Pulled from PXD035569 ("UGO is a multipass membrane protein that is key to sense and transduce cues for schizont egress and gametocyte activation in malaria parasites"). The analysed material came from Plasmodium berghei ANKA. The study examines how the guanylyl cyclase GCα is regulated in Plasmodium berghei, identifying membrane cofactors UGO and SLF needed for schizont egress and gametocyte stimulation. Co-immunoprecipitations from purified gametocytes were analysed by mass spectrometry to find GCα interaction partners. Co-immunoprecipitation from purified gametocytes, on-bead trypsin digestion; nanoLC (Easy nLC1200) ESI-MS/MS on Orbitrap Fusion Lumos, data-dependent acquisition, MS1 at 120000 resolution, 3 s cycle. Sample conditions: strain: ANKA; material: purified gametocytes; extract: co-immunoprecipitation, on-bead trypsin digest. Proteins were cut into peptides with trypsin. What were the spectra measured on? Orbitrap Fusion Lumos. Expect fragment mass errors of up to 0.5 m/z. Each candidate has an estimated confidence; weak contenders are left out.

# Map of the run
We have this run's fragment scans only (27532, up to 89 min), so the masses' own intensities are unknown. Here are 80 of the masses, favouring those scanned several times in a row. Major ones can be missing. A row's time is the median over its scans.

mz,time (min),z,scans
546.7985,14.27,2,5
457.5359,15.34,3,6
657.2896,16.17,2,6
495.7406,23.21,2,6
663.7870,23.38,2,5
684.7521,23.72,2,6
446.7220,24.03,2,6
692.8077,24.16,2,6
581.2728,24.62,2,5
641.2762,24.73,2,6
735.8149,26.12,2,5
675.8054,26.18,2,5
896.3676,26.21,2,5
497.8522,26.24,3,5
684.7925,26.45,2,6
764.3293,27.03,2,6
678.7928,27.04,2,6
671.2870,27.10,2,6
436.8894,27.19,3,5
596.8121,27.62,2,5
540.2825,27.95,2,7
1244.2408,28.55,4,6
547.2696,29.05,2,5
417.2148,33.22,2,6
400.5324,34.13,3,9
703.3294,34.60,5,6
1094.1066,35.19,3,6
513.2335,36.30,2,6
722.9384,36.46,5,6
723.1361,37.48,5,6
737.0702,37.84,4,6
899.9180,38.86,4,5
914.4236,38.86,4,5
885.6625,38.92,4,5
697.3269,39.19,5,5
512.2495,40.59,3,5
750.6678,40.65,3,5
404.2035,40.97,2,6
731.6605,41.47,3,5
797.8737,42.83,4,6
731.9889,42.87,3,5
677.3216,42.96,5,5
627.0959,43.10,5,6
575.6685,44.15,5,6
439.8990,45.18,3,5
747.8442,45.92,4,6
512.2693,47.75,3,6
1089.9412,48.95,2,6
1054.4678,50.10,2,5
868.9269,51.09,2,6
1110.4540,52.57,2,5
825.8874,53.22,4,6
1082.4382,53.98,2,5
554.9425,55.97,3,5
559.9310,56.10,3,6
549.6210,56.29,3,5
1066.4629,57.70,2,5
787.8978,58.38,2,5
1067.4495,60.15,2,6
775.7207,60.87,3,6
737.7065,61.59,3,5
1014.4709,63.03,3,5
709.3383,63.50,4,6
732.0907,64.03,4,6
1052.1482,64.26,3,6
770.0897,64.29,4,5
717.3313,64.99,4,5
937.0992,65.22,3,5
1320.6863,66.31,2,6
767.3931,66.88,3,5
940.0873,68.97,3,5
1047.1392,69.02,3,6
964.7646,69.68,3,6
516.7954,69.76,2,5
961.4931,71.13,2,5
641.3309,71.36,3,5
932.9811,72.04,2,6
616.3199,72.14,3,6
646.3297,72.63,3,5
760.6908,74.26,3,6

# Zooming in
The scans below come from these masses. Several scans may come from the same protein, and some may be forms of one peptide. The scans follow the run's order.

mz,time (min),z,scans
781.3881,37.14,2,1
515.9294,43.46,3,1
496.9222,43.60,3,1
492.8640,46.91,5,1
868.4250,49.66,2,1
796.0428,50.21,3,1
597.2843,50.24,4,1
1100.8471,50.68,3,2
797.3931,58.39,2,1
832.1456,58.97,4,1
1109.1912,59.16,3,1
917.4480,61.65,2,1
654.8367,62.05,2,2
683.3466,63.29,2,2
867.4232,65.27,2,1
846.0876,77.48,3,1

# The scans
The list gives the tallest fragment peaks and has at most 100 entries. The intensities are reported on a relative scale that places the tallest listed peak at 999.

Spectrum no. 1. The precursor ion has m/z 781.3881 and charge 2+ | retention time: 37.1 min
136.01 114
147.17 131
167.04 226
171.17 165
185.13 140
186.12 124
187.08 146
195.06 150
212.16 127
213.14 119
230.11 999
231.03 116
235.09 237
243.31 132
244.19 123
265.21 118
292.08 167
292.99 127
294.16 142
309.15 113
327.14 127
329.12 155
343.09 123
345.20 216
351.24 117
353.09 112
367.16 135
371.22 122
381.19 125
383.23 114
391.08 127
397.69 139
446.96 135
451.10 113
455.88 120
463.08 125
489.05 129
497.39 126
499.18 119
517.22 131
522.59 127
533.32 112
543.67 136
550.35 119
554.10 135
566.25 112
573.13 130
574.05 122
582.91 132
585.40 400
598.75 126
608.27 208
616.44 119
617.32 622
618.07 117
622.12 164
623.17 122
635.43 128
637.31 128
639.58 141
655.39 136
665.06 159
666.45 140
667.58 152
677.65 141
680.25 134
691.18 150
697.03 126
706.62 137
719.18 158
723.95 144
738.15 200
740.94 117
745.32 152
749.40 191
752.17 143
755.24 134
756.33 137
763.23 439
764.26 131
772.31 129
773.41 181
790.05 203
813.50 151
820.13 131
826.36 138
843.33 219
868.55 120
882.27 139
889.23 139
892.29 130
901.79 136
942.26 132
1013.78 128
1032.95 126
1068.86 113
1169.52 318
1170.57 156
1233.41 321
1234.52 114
Matches:
1. TQVPH[Carbamidomethyl]VYTM[Oxidation]SPTK (low, 50%)
2. none of these (low, 50%)
Assignments: imm(Y) (136.01) | y1 (147.17) | b2 (230.11) | y3-H2O (327.14) | b3 (329.12) | y3 (345.20) | y10^2 (617.32) | y6 (680.25) | parent-H2O^2 (772.31) | y7-NH3 (826.36) | y7 (843.33) | y10 (1233.41) | y10 M+1 (1234.52)

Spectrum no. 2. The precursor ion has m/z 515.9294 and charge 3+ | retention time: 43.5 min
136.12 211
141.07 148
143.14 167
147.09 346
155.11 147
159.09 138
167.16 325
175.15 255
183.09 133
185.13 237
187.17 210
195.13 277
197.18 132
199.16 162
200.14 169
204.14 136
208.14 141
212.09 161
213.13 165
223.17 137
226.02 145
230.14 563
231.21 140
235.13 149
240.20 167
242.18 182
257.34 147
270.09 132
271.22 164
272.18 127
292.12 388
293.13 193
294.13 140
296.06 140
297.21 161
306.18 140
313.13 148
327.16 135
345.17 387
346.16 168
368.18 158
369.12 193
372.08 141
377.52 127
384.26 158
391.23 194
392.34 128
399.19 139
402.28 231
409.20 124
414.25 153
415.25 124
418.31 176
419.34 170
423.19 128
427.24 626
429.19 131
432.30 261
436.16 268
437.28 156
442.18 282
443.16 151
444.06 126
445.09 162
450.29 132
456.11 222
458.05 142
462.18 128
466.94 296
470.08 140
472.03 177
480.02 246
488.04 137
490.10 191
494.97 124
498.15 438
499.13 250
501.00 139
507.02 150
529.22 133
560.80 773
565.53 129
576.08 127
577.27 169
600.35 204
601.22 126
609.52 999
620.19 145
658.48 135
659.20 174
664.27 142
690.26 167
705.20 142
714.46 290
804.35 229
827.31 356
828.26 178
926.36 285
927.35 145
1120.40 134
Matches:
1. TQVPH[Carbamidomethyl]VYTMSPTK (high, 85%)
2. none of these (very low, 15%)
Assignments: imm(Y) (136.12) | y1 (147.09) | b2-H2O (212.09) | b2 (230.14) | y3 (345.17) | b4-NH3 (409.20) | y7^2 or y4-H2O (414.25) | y4 (432.30) | y9^2 (560.80) | y10^2 (609.52) | b5 (620.19) | y6 (664.27) | y7 (827.31) | y7 M+1 (828.26) | y8 (926.36) | y8 M+1 (927.35) | y9 (1120.40)

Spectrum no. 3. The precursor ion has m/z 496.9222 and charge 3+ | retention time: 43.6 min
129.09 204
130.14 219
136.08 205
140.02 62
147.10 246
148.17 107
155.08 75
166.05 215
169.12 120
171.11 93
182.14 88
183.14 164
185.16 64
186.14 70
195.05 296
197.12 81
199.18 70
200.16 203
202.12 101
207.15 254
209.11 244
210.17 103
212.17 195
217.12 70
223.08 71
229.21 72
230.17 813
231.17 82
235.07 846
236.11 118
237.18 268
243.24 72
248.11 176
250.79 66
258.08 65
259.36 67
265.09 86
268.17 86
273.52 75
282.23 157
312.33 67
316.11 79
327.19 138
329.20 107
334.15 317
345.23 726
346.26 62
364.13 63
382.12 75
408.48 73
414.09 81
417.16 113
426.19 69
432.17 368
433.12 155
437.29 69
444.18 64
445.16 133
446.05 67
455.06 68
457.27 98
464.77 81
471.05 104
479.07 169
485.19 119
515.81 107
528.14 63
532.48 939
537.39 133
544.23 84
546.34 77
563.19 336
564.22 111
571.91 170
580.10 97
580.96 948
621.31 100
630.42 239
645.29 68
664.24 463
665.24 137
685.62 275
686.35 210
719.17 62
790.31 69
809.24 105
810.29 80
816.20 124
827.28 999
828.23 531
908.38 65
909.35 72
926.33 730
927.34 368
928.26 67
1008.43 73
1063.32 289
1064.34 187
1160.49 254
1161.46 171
Against scan 2, this peptide measures about 57.02 Da lighter. Shared peaks include scan 2's b2, y1, y3, y4, y6, y7 and y8. Shifted by that mass, divided by the ion's charge: scan 2's y9 to 1063.32, y9^2 to 532.48, y10^2 to 580.96.
Matches:
1. TQVPHVYTMSPTK (very high, 99%)
Assignments: imm(Y) (136.08) | y1 (147.10) | a2 (202.12) | b2 (230.17) | y2 (248.11) | b5^2 or y5^2 (282.23) | b3 (329.20) | y3 (345.23) | y7^2 or y4-H2O (414.09) | b4 (426.19) | y4 (432.17) | y9^2 (532.48) | y5 or b5 (563.19) | y10^2 (580.96) | b11^2 or y11-H2O^2 (621.31) | y11^2 (630.42) | b6-NH3 (645.29) | y6 (664.24) | y6 M+1 (665.24) | y7 (827.28) | y7 M+1 (828.23) | y8 (926.33) | y8 M+1 (927.34) | y9 (1063.32) | y9 M+1 (1064.34) | y10 (1160.49) | y10 M+1 (1161.46)

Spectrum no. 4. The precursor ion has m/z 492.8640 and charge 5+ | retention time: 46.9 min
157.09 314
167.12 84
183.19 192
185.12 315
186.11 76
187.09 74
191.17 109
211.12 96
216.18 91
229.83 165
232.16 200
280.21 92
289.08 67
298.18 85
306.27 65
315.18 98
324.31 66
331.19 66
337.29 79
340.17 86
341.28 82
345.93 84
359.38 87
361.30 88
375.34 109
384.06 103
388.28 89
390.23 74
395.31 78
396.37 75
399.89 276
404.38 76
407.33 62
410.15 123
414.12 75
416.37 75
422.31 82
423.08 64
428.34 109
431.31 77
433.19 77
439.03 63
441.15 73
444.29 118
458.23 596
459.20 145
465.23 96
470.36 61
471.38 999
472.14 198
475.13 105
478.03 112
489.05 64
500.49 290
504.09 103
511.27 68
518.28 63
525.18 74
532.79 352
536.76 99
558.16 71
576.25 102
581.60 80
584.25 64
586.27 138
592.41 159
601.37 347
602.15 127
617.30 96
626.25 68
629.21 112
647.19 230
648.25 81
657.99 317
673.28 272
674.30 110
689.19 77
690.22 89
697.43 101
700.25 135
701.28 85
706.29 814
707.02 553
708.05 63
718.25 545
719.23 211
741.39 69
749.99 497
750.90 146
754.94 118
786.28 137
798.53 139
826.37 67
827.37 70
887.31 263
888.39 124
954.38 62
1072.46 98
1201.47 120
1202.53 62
Matches:
1. C[Carbamidomethyl]KVTSAAFPSPIEK[Carbamidomethyl]TISKPEGR (moderate, 75%)
2. C[Carbamidomethyl]KVTSAAFPSPIE[Carbamidomethyl]KTISKPEGR (very low, 10%)
Localization is not certain.
Assignments (best match): y1-H2O (157.09) | y4^2 (229.83) | y2 (232.16) | b2 (289.08) | b6^2 (324.31) | y6^2 (337.29) | b3 (388.28) | y11^3 (439.03) | y4-NH3 (441.15) | y8^2 (444.29) | y4 (458.23) | y4 M+1 (459.20) | y12^3 (471.38) | b4 (489.05) | y13^3 (500.49) | y14^3 (532.79) | y9^2 (536.76) | b5-H2O (558.16) | b5 (576.25) | y5 (586.27) | y10^2 (601.37) | b6-H2O or y17^3 (629.21) | b6 (647.19) | b6 M+1 (648.25) | y11^2 (657.99) | y6 (673.28) | y6 M+1 (674.30) | b7-H2O (700.25) | y12^2 (706.29) | b7 (718.25) | b7 M+1 (719.23) | y13^2 (749.99) | y7 (786.28) | y14^2 (798.53) | y8 (887.31) | y8 M+1 (888.39) | y9 (1072.46) | y10 (1201.47) | y10 M+1 (1202.53)

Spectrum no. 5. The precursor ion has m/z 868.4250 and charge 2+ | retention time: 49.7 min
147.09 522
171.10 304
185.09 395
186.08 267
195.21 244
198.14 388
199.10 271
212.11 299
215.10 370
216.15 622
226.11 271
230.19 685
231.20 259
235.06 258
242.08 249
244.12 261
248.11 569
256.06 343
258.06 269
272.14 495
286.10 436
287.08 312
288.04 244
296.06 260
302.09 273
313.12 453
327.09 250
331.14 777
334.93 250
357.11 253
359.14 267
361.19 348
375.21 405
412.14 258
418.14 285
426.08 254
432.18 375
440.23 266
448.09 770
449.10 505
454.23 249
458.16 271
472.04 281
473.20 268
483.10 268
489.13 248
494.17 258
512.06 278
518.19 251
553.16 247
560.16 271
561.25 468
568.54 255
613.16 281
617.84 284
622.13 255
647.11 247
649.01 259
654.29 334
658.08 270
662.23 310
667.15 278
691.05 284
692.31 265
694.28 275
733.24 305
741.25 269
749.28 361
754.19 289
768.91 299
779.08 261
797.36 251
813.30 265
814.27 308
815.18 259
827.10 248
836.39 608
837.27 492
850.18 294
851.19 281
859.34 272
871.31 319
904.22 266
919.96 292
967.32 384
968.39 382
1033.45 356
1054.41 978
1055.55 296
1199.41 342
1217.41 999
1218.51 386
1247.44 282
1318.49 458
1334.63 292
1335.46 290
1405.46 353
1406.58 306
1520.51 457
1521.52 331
Matches:
1. SKDSTYSMSSTLSLTK (very high, 99%)
Assignments: y1 (147.09) | b2 (216.15) | y2 (248.11) | b3-H2O (313.12) | b3 (331.14) | y3 (361.19) | b4 (418.14) | y4 (448.09) | y5 (561.25) | y6 (662.23) | a7 (741.25) | y7 (749.28) | y8 (836.39) | parent-H2O^2 (859.34) | y9 (967.32) | y10 (1054.41) | y10 M+1 (1055.55) | y11 (1217.41) | y11 M+1 (1218.51) | y12 (1318.49) | y13 (1405.46) | y13 M+1 (1406.58) | y14 (1520.51) | y14 M+1 (1521.52)

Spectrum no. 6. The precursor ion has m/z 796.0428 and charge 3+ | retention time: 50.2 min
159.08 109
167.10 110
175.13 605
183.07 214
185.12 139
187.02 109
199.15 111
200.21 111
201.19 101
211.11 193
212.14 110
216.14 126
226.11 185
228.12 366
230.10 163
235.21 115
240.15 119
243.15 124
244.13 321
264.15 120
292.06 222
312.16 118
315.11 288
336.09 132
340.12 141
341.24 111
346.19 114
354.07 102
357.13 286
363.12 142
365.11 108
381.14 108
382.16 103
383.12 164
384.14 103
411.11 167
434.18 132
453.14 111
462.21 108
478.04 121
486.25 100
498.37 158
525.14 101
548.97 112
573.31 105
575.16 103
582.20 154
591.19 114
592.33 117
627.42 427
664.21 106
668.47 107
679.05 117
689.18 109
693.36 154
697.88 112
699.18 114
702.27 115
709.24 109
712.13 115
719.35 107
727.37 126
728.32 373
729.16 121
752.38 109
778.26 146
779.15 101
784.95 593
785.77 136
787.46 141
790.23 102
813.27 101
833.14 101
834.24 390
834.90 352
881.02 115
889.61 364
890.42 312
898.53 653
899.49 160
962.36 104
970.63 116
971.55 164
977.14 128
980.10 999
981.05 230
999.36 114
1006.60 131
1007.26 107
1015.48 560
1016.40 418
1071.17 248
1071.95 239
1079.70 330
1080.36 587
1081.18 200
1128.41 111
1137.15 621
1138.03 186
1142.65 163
Matches:
1. INEAYQVLSDEEKREEYDR (very high, 99%)
Assignments: y1 (175.13) | b2-NH3 (211.11) | b2 (228.12) | b3 (357.13) | y3 (453.14) | y4 (582.20) | b5 (591.19) | y9^2 (627.42) | b6-NH3 (702.27) | b6 (719.35) | y11^2 (728.32) | y12^2 (784.95) | y13^2 (834.24) | y14^2 (898.53) | y15^2 (980.10) | y16^2 (1015.48) | y17^2 (1080.36) | y18^2 (1137.15)

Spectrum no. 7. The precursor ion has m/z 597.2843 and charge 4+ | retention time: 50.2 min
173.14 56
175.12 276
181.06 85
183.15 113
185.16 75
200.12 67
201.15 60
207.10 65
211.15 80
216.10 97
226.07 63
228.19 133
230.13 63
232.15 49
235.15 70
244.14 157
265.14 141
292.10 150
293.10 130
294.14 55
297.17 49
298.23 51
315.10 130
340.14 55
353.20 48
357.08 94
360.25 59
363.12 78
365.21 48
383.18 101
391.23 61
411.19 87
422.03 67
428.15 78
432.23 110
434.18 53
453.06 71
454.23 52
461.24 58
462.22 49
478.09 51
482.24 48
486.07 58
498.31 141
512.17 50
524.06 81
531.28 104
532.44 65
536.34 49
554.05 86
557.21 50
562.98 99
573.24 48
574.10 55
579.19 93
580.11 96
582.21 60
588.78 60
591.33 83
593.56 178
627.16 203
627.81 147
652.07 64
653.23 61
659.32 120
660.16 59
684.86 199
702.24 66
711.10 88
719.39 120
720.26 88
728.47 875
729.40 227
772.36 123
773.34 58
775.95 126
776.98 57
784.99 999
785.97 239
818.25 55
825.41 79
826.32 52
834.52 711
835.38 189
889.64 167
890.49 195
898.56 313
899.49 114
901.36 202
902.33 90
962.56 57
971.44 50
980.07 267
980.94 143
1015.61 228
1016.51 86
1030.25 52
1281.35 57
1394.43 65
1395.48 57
Same neutral mass as scan 6, at another charge and at about the same time. Recurring here: that scan's y4, y9^2, y11^2, y12^2, y13^2, y14^2, y15^2 and y16^2.
Matches:
1. INEAYQVLSDEEKREEYDR (very high, 99%)
Assignments: y1 (175.12) | a2 (200.12) | b2-NH3 (211.15) | b2 (228.19) | b3-NH3 (340.14) | b3 (357.08) | b4-NH3 (411.19) | b4 (428.15) | y3 (453.06) | y7^2 (498.31) | y8^2 (562.98) | b5-H2O (573.24) | y4 (582.21) | b5 (591.33) | y9^2 (627.16) | y10^2 (684.86) | y5 (711.10) | b6 (719.39) | y11^2 (728.47) | y12-H2O^2 (775.95) | y12^2 (784.99) | y13^2 (834.52) | y14-H2O^2 (889.64) | y14^2 (898.56) | y15^2 (980.07) | y16^2 (1015.61)

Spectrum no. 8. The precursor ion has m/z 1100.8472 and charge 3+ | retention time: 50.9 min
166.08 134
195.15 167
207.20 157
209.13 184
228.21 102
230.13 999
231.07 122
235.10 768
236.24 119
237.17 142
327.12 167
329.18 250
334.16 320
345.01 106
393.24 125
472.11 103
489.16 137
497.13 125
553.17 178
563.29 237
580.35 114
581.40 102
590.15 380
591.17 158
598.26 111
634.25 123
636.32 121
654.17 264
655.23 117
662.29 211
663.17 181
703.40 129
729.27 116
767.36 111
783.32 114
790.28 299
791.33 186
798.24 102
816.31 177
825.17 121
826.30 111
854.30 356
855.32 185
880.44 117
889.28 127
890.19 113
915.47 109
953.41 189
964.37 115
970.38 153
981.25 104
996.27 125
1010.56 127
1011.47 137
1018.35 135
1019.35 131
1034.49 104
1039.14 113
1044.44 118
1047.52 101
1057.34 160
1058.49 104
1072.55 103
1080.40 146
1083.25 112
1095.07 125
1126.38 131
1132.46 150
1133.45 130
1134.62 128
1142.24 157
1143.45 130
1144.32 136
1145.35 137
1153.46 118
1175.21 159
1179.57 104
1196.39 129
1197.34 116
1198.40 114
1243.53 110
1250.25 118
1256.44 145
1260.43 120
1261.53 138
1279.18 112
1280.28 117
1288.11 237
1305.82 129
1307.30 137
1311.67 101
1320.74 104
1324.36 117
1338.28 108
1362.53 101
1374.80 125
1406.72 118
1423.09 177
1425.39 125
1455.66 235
Matches:
1. TQVPHVYTMSPTKEEM[Oxidation]TQNEVSITC[Carbamidomethyl]M[Oxidation]VK (high, 90%)
2. TQVPHVYTM[Oxidation]SPTKEEMTQNEVSITC[Carbamidomethyl]M[Oxidation]VK (very low, 10%)
Localization is not certain.
Assignments (best match): b2 (230.13) | b3 (329.18) | y3 (393.24) | y4 (553.17) | b5 (563.29) | y5 (654.17) | y5 M+1 (655.23) | b6 (662.29) | y6 (767.36) | y7 (854.30) | y7 M+1 (855.32) | y8 (953.41) | b9 (1057.34) | b9 M+1 (1058.49) | parent-H2O^3 (1095.07) | b10-H2O (1126.38) | y10 (1196.39) | y10 M+1 (1197.34) | b23^2 or y11 (1324.36) | b24^2 (1374.80)

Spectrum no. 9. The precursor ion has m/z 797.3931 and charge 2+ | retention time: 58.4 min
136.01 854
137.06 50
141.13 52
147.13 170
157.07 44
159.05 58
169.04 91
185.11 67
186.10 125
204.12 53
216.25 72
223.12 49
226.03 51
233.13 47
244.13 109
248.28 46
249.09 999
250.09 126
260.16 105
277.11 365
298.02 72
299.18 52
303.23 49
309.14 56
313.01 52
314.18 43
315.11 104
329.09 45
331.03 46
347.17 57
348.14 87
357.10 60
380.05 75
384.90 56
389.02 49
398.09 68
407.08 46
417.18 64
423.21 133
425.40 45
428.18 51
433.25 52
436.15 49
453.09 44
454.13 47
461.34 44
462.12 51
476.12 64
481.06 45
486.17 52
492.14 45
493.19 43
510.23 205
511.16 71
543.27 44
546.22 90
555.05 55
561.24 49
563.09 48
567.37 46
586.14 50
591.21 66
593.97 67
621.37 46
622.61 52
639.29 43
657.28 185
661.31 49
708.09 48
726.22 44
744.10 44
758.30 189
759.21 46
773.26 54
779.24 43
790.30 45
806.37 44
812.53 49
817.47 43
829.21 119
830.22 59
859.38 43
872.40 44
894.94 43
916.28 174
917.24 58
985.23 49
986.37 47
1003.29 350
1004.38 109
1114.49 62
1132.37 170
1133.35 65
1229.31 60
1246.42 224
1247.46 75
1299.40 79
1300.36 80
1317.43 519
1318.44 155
Matches:
1. YIANESSATFSYLK (very high, 99%)
Assignments: y1 (147.13) | a2 (249.09) | y2 (260.16) | b2 (277.11) | b3 (348.14) | y3 (423.21) | b4 (462.12) | y4 (510.23) | y4 M+1 (511.16) | b5 (591.21) | y5-H2O (639.29) | y5 (657.28) | b6-NH3 (661.31) | y6 (758.30) | y6 M+1 (759.21) | y7 (829.21) | y7 M+1 (830.22) | y8 (916.28) | y8 M+1 (917.24) | y9 (1003.29) | y9 M+1 (1004.38) | y10-H2O (1114.49) | y10 (1132.37) | y10 M+1 (1133.35) | y11 (1246.42) | y11 M+1 (1247.46) | y12 (1317.43) | y12 M+1 (1318.44)

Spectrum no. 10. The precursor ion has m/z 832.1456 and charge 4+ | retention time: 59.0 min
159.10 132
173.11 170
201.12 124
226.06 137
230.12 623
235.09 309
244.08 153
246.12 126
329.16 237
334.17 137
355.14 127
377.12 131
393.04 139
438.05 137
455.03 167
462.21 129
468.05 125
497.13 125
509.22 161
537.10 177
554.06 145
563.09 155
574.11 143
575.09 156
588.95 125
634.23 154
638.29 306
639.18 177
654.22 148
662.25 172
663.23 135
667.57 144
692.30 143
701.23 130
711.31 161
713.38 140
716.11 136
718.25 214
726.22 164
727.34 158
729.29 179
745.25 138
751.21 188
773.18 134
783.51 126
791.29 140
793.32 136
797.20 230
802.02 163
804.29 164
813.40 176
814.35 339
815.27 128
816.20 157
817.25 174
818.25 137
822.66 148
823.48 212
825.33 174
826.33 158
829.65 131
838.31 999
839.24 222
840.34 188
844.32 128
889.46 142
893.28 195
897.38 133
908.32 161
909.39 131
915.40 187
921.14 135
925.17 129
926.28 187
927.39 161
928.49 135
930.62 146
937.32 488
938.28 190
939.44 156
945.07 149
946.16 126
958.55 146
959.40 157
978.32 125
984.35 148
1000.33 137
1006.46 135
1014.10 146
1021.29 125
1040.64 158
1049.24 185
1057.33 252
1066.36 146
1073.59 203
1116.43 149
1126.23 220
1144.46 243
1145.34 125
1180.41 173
Matches:
1. TQVPHVYTMSPTKE[Carbamidomethyl]EMTQNEVSITC[Carbamidomethyl]MVK (very low, 25%)
2. TQVPHVYTMSPTKEE[Carbamidomethyl]MTQNEVSITC[Carbamidomethyl]MVK (very low, 25%)
3. TQVPHVYTMSPTK[Carbamidomethyl]EEMTQNEVSITC[Carbamidomethyl]MVK (very low, 15%)
4. none of these (very low, 35%)
Localization is not certain.
Assignments (best match): b2 (230.12) | y2 (246.12) | b3 (329.16) | y3 (377.12) | y4 (537.10) | b5 (563.09) | y5 (638.29) | b6 (662.25) | y6 (751.21) | b7 (825.33) | y7 (838.31) | y7 M+1 (839.24) | b15^2 (893.28) | b8-H2O (908.32) | b8 (926.28) | y8 (937.32) | y8 M+1 (938.28) | b9 (1057.33) | y9 (1066.36) | b18^2 (1073.59) | b10 (1144.46) | b10 M+1 (1145.34) | y10 (1180.41)

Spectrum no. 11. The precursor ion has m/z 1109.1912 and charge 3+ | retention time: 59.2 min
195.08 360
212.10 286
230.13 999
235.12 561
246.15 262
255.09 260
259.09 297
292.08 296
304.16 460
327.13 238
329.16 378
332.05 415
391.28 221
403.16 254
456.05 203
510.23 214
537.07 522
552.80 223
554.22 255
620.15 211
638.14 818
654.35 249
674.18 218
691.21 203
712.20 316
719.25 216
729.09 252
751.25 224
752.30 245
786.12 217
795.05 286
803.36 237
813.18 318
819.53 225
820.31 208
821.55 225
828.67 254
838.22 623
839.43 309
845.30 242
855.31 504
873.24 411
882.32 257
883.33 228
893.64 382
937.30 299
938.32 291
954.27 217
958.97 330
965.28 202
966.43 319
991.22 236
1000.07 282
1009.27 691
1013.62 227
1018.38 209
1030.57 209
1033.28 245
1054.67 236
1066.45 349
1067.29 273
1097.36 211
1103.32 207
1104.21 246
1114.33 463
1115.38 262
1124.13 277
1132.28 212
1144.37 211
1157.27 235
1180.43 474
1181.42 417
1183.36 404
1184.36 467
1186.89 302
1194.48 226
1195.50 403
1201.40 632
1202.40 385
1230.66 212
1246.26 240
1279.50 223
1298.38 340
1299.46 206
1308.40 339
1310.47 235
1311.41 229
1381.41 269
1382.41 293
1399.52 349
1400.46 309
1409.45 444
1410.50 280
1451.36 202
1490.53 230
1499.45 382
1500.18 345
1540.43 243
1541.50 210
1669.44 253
Matches:
1. TQVPH[Carbamidomethyl]VYTMSPTKEEMTQNEVSITC[Carbamidomethyl]MVK (moderate, 70%)
2. none of these (very low, 30%)
Assignments: y2 (246.15) | b3 (329.16) | y4 (537.07) | b5 (620.15) | y5 (638.14) | a6 or b12-H2O^2 (691.21) | b6 (719.25) | y6 (751.25) | b14^2 (828.67) | y7 (838.22) | b7 (882.32) | b15^2 (893.64) | y8 (937.30) | b16^2 (958.97) | b8-H2O (965.28) | b17^2 (1009.27) | y9 (1066.45) | y9 M+1 (1067.29) | b9-NH3 or y19-H2O^2 (1097.36) | parent-H2O^3 (1103.32) | b9 (1114.33) | b9 M+1 (1115.38) | y10 (1180.43) | y10 M+1 (1181.42) | b10-H2O (1183.36) | b10-NH3 (1184.36) | b20^2 (1195.50) | b10 (1201.40) | b10 M+1 (1202.40) | b11 (1298.38) | b11 M+1 (1299.46) | y11 (1308.40) | b12-H2O (1381.41) | b12 (1399.52) | b12 M+1 (1400.46) | y12 (1409.45) | y12 M+1 (1410.50) | y25^2 (1499.45) | y13 or b26^2 (1540.43)

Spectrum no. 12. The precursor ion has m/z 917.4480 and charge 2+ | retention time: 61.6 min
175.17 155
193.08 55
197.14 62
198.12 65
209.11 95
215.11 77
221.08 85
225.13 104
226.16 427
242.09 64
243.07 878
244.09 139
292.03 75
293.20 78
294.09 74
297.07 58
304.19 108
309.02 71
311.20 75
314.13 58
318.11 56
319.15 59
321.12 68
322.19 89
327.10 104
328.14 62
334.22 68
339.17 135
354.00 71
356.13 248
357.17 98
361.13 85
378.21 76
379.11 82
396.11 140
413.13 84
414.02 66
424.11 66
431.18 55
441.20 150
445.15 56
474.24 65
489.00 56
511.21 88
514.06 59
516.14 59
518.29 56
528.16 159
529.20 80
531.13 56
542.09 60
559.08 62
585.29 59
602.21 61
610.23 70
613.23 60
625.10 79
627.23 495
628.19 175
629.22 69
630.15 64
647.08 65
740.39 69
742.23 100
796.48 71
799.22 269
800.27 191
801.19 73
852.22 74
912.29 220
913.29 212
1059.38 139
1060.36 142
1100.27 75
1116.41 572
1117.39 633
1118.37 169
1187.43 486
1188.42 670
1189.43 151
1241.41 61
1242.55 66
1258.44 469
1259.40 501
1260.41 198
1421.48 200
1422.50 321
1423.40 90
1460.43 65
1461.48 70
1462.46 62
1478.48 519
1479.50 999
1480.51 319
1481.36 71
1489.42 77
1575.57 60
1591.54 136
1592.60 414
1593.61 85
Matches:
1. NQIGYAAGFLGDVSHER (very high, 99%)
Assignments: y1 (175.17) | a2 (215.11) | b2 (243.07) | y2 (304.19) | b3-NH3 (339.17) | b3 (356.13) | b4-NH3 (396.11) | b4 (413.13) | y3-NH3 (424.11) | y3 (441.20) | y4 (528.16) | b5-NH3 (559.08) | y5-NH3 (610.23) | y5 (627.23) | y5 M+1 (628.19) | b6 (647.08) | y6 (742.23) | y7 (799.22) | y8 (912.29) | y9 (1059.38) | y10 (1116.41) | y11 (1187.43) | y12-NH3 (1241.41) | y12 (1258.44) | y13 (1421.48) | y14-NH3 (1461.48) | y14-NH3 M+1 (1462.46) | y14 (1478.48) | y15 (1591.54)

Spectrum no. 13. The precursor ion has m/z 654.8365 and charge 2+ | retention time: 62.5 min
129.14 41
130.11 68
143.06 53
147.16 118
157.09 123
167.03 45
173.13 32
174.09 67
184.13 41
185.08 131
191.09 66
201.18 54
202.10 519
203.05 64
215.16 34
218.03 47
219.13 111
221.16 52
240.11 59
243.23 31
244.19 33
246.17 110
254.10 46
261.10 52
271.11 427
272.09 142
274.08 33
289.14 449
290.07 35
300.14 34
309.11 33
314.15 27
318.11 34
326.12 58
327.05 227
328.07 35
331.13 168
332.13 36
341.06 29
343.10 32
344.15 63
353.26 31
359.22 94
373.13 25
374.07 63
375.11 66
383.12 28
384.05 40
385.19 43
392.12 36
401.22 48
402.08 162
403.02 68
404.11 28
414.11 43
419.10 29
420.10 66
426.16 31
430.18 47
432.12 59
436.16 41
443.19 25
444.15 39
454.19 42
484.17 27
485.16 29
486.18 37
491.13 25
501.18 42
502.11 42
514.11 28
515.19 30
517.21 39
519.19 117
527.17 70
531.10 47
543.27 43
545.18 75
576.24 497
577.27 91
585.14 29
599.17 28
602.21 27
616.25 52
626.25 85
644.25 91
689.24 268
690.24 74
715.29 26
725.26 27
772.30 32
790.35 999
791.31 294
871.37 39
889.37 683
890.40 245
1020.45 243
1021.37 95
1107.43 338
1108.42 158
Matches:
1. SNSMVTLGC[Carbamidomethyl]LVK (very high, 99%)
Assignments: y1 (147.16) | a2 (174.09) | b2-NH3 (185.08) | b2 (202.10) | y2 (246.17) | a3 (261.10) | b3-H2O (271.11) | b3 (289.14) | y3 (359.22) | a4 (392.12) | b4-H2O (402.08) | b4 (420.10) | a5 (491.13) | b5-NH3 (502.11) | b5 or y4 (519.19) | y5 (576.24) | y5 M+1 (577.27) | b6-H2O (602.21) | y6 (689.24) | y6 M+1 (690.24) | b7-H2O (715.29) | y7 (790.35) | y7 M+1 (791.31) | y8 (889.37) | y8 M+1 (890.40) | y9 (1020.45) | y9 M+1 (1021.37) | y10 (1107.43) | y10 M+1 (1108.42)

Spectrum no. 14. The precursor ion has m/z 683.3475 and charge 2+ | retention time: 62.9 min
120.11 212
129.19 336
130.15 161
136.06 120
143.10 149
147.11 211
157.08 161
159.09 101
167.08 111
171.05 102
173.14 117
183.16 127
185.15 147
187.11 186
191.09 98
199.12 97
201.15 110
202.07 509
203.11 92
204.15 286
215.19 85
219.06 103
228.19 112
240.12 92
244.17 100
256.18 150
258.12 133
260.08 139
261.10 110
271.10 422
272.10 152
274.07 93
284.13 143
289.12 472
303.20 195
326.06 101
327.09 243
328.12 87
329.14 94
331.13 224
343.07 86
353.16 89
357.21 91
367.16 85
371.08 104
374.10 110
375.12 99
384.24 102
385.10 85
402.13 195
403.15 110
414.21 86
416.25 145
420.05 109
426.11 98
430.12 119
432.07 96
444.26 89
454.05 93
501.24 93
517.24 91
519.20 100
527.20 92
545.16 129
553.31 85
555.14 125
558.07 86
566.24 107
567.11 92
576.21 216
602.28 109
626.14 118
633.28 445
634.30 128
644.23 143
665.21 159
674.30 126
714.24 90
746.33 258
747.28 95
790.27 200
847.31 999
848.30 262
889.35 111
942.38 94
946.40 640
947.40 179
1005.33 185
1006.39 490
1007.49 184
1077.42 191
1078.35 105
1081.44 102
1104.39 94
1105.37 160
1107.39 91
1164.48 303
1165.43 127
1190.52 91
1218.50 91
Matches: no reliable match

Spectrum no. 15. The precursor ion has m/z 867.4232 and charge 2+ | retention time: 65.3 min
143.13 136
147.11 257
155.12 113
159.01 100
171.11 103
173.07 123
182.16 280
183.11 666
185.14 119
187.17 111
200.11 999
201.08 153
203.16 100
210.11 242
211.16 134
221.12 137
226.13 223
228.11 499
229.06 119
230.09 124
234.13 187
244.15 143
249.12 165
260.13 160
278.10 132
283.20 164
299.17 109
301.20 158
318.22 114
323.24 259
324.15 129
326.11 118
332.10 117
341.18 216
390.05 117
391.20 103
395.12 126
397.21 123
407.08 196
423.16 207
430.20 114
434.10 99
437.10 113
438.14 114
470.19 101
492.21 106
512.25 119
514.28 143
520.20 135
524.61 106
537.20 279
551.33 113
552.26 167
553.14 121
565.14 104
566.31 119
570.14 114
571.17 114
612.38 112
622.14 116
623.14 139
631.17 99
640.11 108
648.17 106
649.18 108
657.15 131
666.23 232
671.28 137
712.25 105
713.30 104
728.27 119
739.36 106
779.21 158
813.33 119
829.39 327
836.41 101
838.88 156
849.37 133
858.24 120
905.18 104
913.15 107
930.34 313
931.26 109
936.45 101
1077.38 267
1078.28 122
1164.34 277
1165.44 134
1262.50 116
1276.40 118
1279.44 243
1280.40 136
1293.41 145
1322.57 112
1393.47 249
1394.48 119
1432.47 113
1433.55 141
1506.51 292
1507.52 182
Matches:
1. QVLNDSFTYENYLK (very high, 99%)
Assignments: y1 (147.11) | a2 (200.11) | b2-H2O (210.11) | b2 (228.11) | y2 (260.13) | b3-H2O (323.24) | b3 (341.18) | y3 (423.16) | b4-H2O (437.10) | b4-NH3 (438.14) | y4-NH3 (520.20) | y4 (537.20) | b5-H2O (552.26) | b5 (570.14) | b6-NH3 or y10^2 (640.11) | y5-NH3 (649.18) | b6 (657.15) | y5 (666.23) | y6 (829.39) | parent-H2O^2 (858.24) | b8 (905.18) | y7 (930.34) | y7 M+1 (931.26) | y8 (1077.38) | y8 M+1 (1078.28) | y9 (1164.34) | y9 M+1 (1165.44) | y10 (1279.44) | y10 M+1 (1280.40) | b11-H2O (1293.41) | y11 (1393.47) | y11 M+1 (1394.48) | y12 (1506.51) | y12 M+1 (1507.52)

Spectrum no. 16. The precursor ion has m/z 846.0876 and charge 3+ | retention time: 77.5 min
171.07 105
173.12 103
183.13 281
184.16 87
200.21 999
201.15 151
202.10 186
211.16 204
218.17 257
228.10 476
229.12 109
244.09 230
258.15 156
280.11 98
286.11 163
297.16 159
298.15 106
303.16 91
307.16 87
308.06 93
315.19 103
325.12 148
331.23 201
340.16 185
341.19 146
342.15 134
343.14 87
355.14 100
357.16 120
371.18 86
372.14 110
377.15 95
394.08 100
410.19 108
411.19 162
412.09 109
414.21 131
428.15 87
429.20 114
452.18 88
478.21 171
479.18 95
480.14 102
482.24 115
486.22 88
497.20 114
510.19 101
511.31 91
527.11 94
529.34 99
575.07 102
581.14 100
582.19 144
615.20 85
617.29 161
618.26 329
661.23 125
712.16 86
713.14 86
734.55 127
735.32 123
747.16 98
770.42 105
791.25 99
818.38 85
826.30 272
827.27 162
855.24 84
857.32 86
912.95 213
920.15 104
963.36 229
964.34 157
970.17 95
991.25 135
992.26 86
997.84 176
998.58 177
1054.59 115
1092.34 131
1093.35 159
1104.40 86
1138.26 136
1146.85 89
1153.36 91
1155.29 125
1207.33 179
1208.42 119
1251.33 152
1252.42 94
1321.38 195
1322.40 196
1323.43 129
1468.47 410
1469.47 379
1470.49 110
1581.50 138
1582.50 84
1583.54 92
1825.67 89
Matches:
1. NLNSLGIDQIFNDEHGGYAFLAK (very high, 99%)
Assignments: a2 or y2-H2O (200.21) | y2 (218.17) | b2 (228.10) | b3-NH3 (325.12) | y3 (331.23) | b4 (429.20) | y4 (478.21) | y9^2 (482.24) | b6-H2O (581.14) | b6-NH3 (582.19) | y12^2 (661.23) | y6 or b7 (712.16) | y21^3 (770.42) | y14^2 (791.25) | y8 (826.30) | y15^2 (855.24) | y16^2 or b17^2 (912.95) | y9 (963.36) | y9 M+1 (964.34) | y18^2 (997.84) | y19^2 (1054.59) | y10 (1092.34) | y21^2 (1155.29) | y11 (1207.33) | y11 M+1 (1208.42) | y12 (1321.38) | y12 M+1 (1322.40) | y13 (1468.47) | y13 M+1 (1469.47) | y14 (1581.50) | y14 M+1 (1582.50)

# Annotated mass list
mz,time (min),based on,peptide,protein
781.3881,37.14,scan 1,TQVPH[Carbamidomethyl]VYTM[Oxidation]SPTK (only a guess),-
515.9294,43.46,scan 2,TQVPH[Carbamidomethyl]VYTMSPTK,-
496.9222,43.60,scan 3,TQVPHVYTMSPTK,-
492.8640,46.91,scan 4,C[Carbamidomethyl]KVTSAAFPSPIEK[Carbamidomethyl]TISKPEGR (site uncertain),-
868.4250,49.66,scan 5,SKDSTYSMSSTLSLTK,-
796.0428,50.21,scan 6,INEAYQVLSDEEKREEYDR,"DnaJ protein, putative (A0A509ANU3)"
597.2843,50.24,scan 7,INEAYQVLSDEEKREEYDR,"DnaJ protein, putative (A0A509ANU3)"
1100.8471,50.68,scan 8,TQVPHVYTMSPTKEEM[Oxidation]TQNEVSITC[Carbamidomethyl]M[Oxidation]VK (site uncertain),-
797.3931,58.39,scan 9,YIANESSATFSYLK,Membrane associated histidine-rich protein 1a (A0A509ALB6)
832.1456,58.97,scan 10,TQVPHVYTMSPTKE[Carbamidomethyl]EMTQNEVSITC[Carbamidomethyl]MVK (only a guess),-
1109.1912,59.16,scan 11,TQVPH[Carbamidomethyl]VYTMSPTKEEMTQNEVSITC[Carbamidomethyl]MVK (uncertain),-
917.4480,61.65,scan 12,NQIGYAAGFLGDVSHER,Membrane associated histidine-rich protein 1a (A0A509ALB6)
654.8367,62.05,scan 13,SNSMVTLGC[Carbamidomethyl]LVK,-
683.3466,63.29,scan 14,no label,-
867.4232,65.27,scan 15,QVLNDSFTYENYLK,"DnaJ protein, putative (A0A509ANU3)"
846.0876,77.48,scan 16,NLNSLGIDQIFNDEHGGYAFLAK,Exported protein IBIS1 (A0A509AT96)

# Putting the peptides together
- Scans 6, 7 and 15: 2 peptides of DnaJ protein, putative (PBANKA_1224200, A0A509ANU3). These scans cover residues 304-317 and 396-414 of its 816 residues.
- Scans 9 and 12: 2 peptides of Membrane associated histidine-rich protein 1a (PBANKA_1145800, A0A509ALB6). These scans cover residues 28-41 and 136-152 of its 179 residues.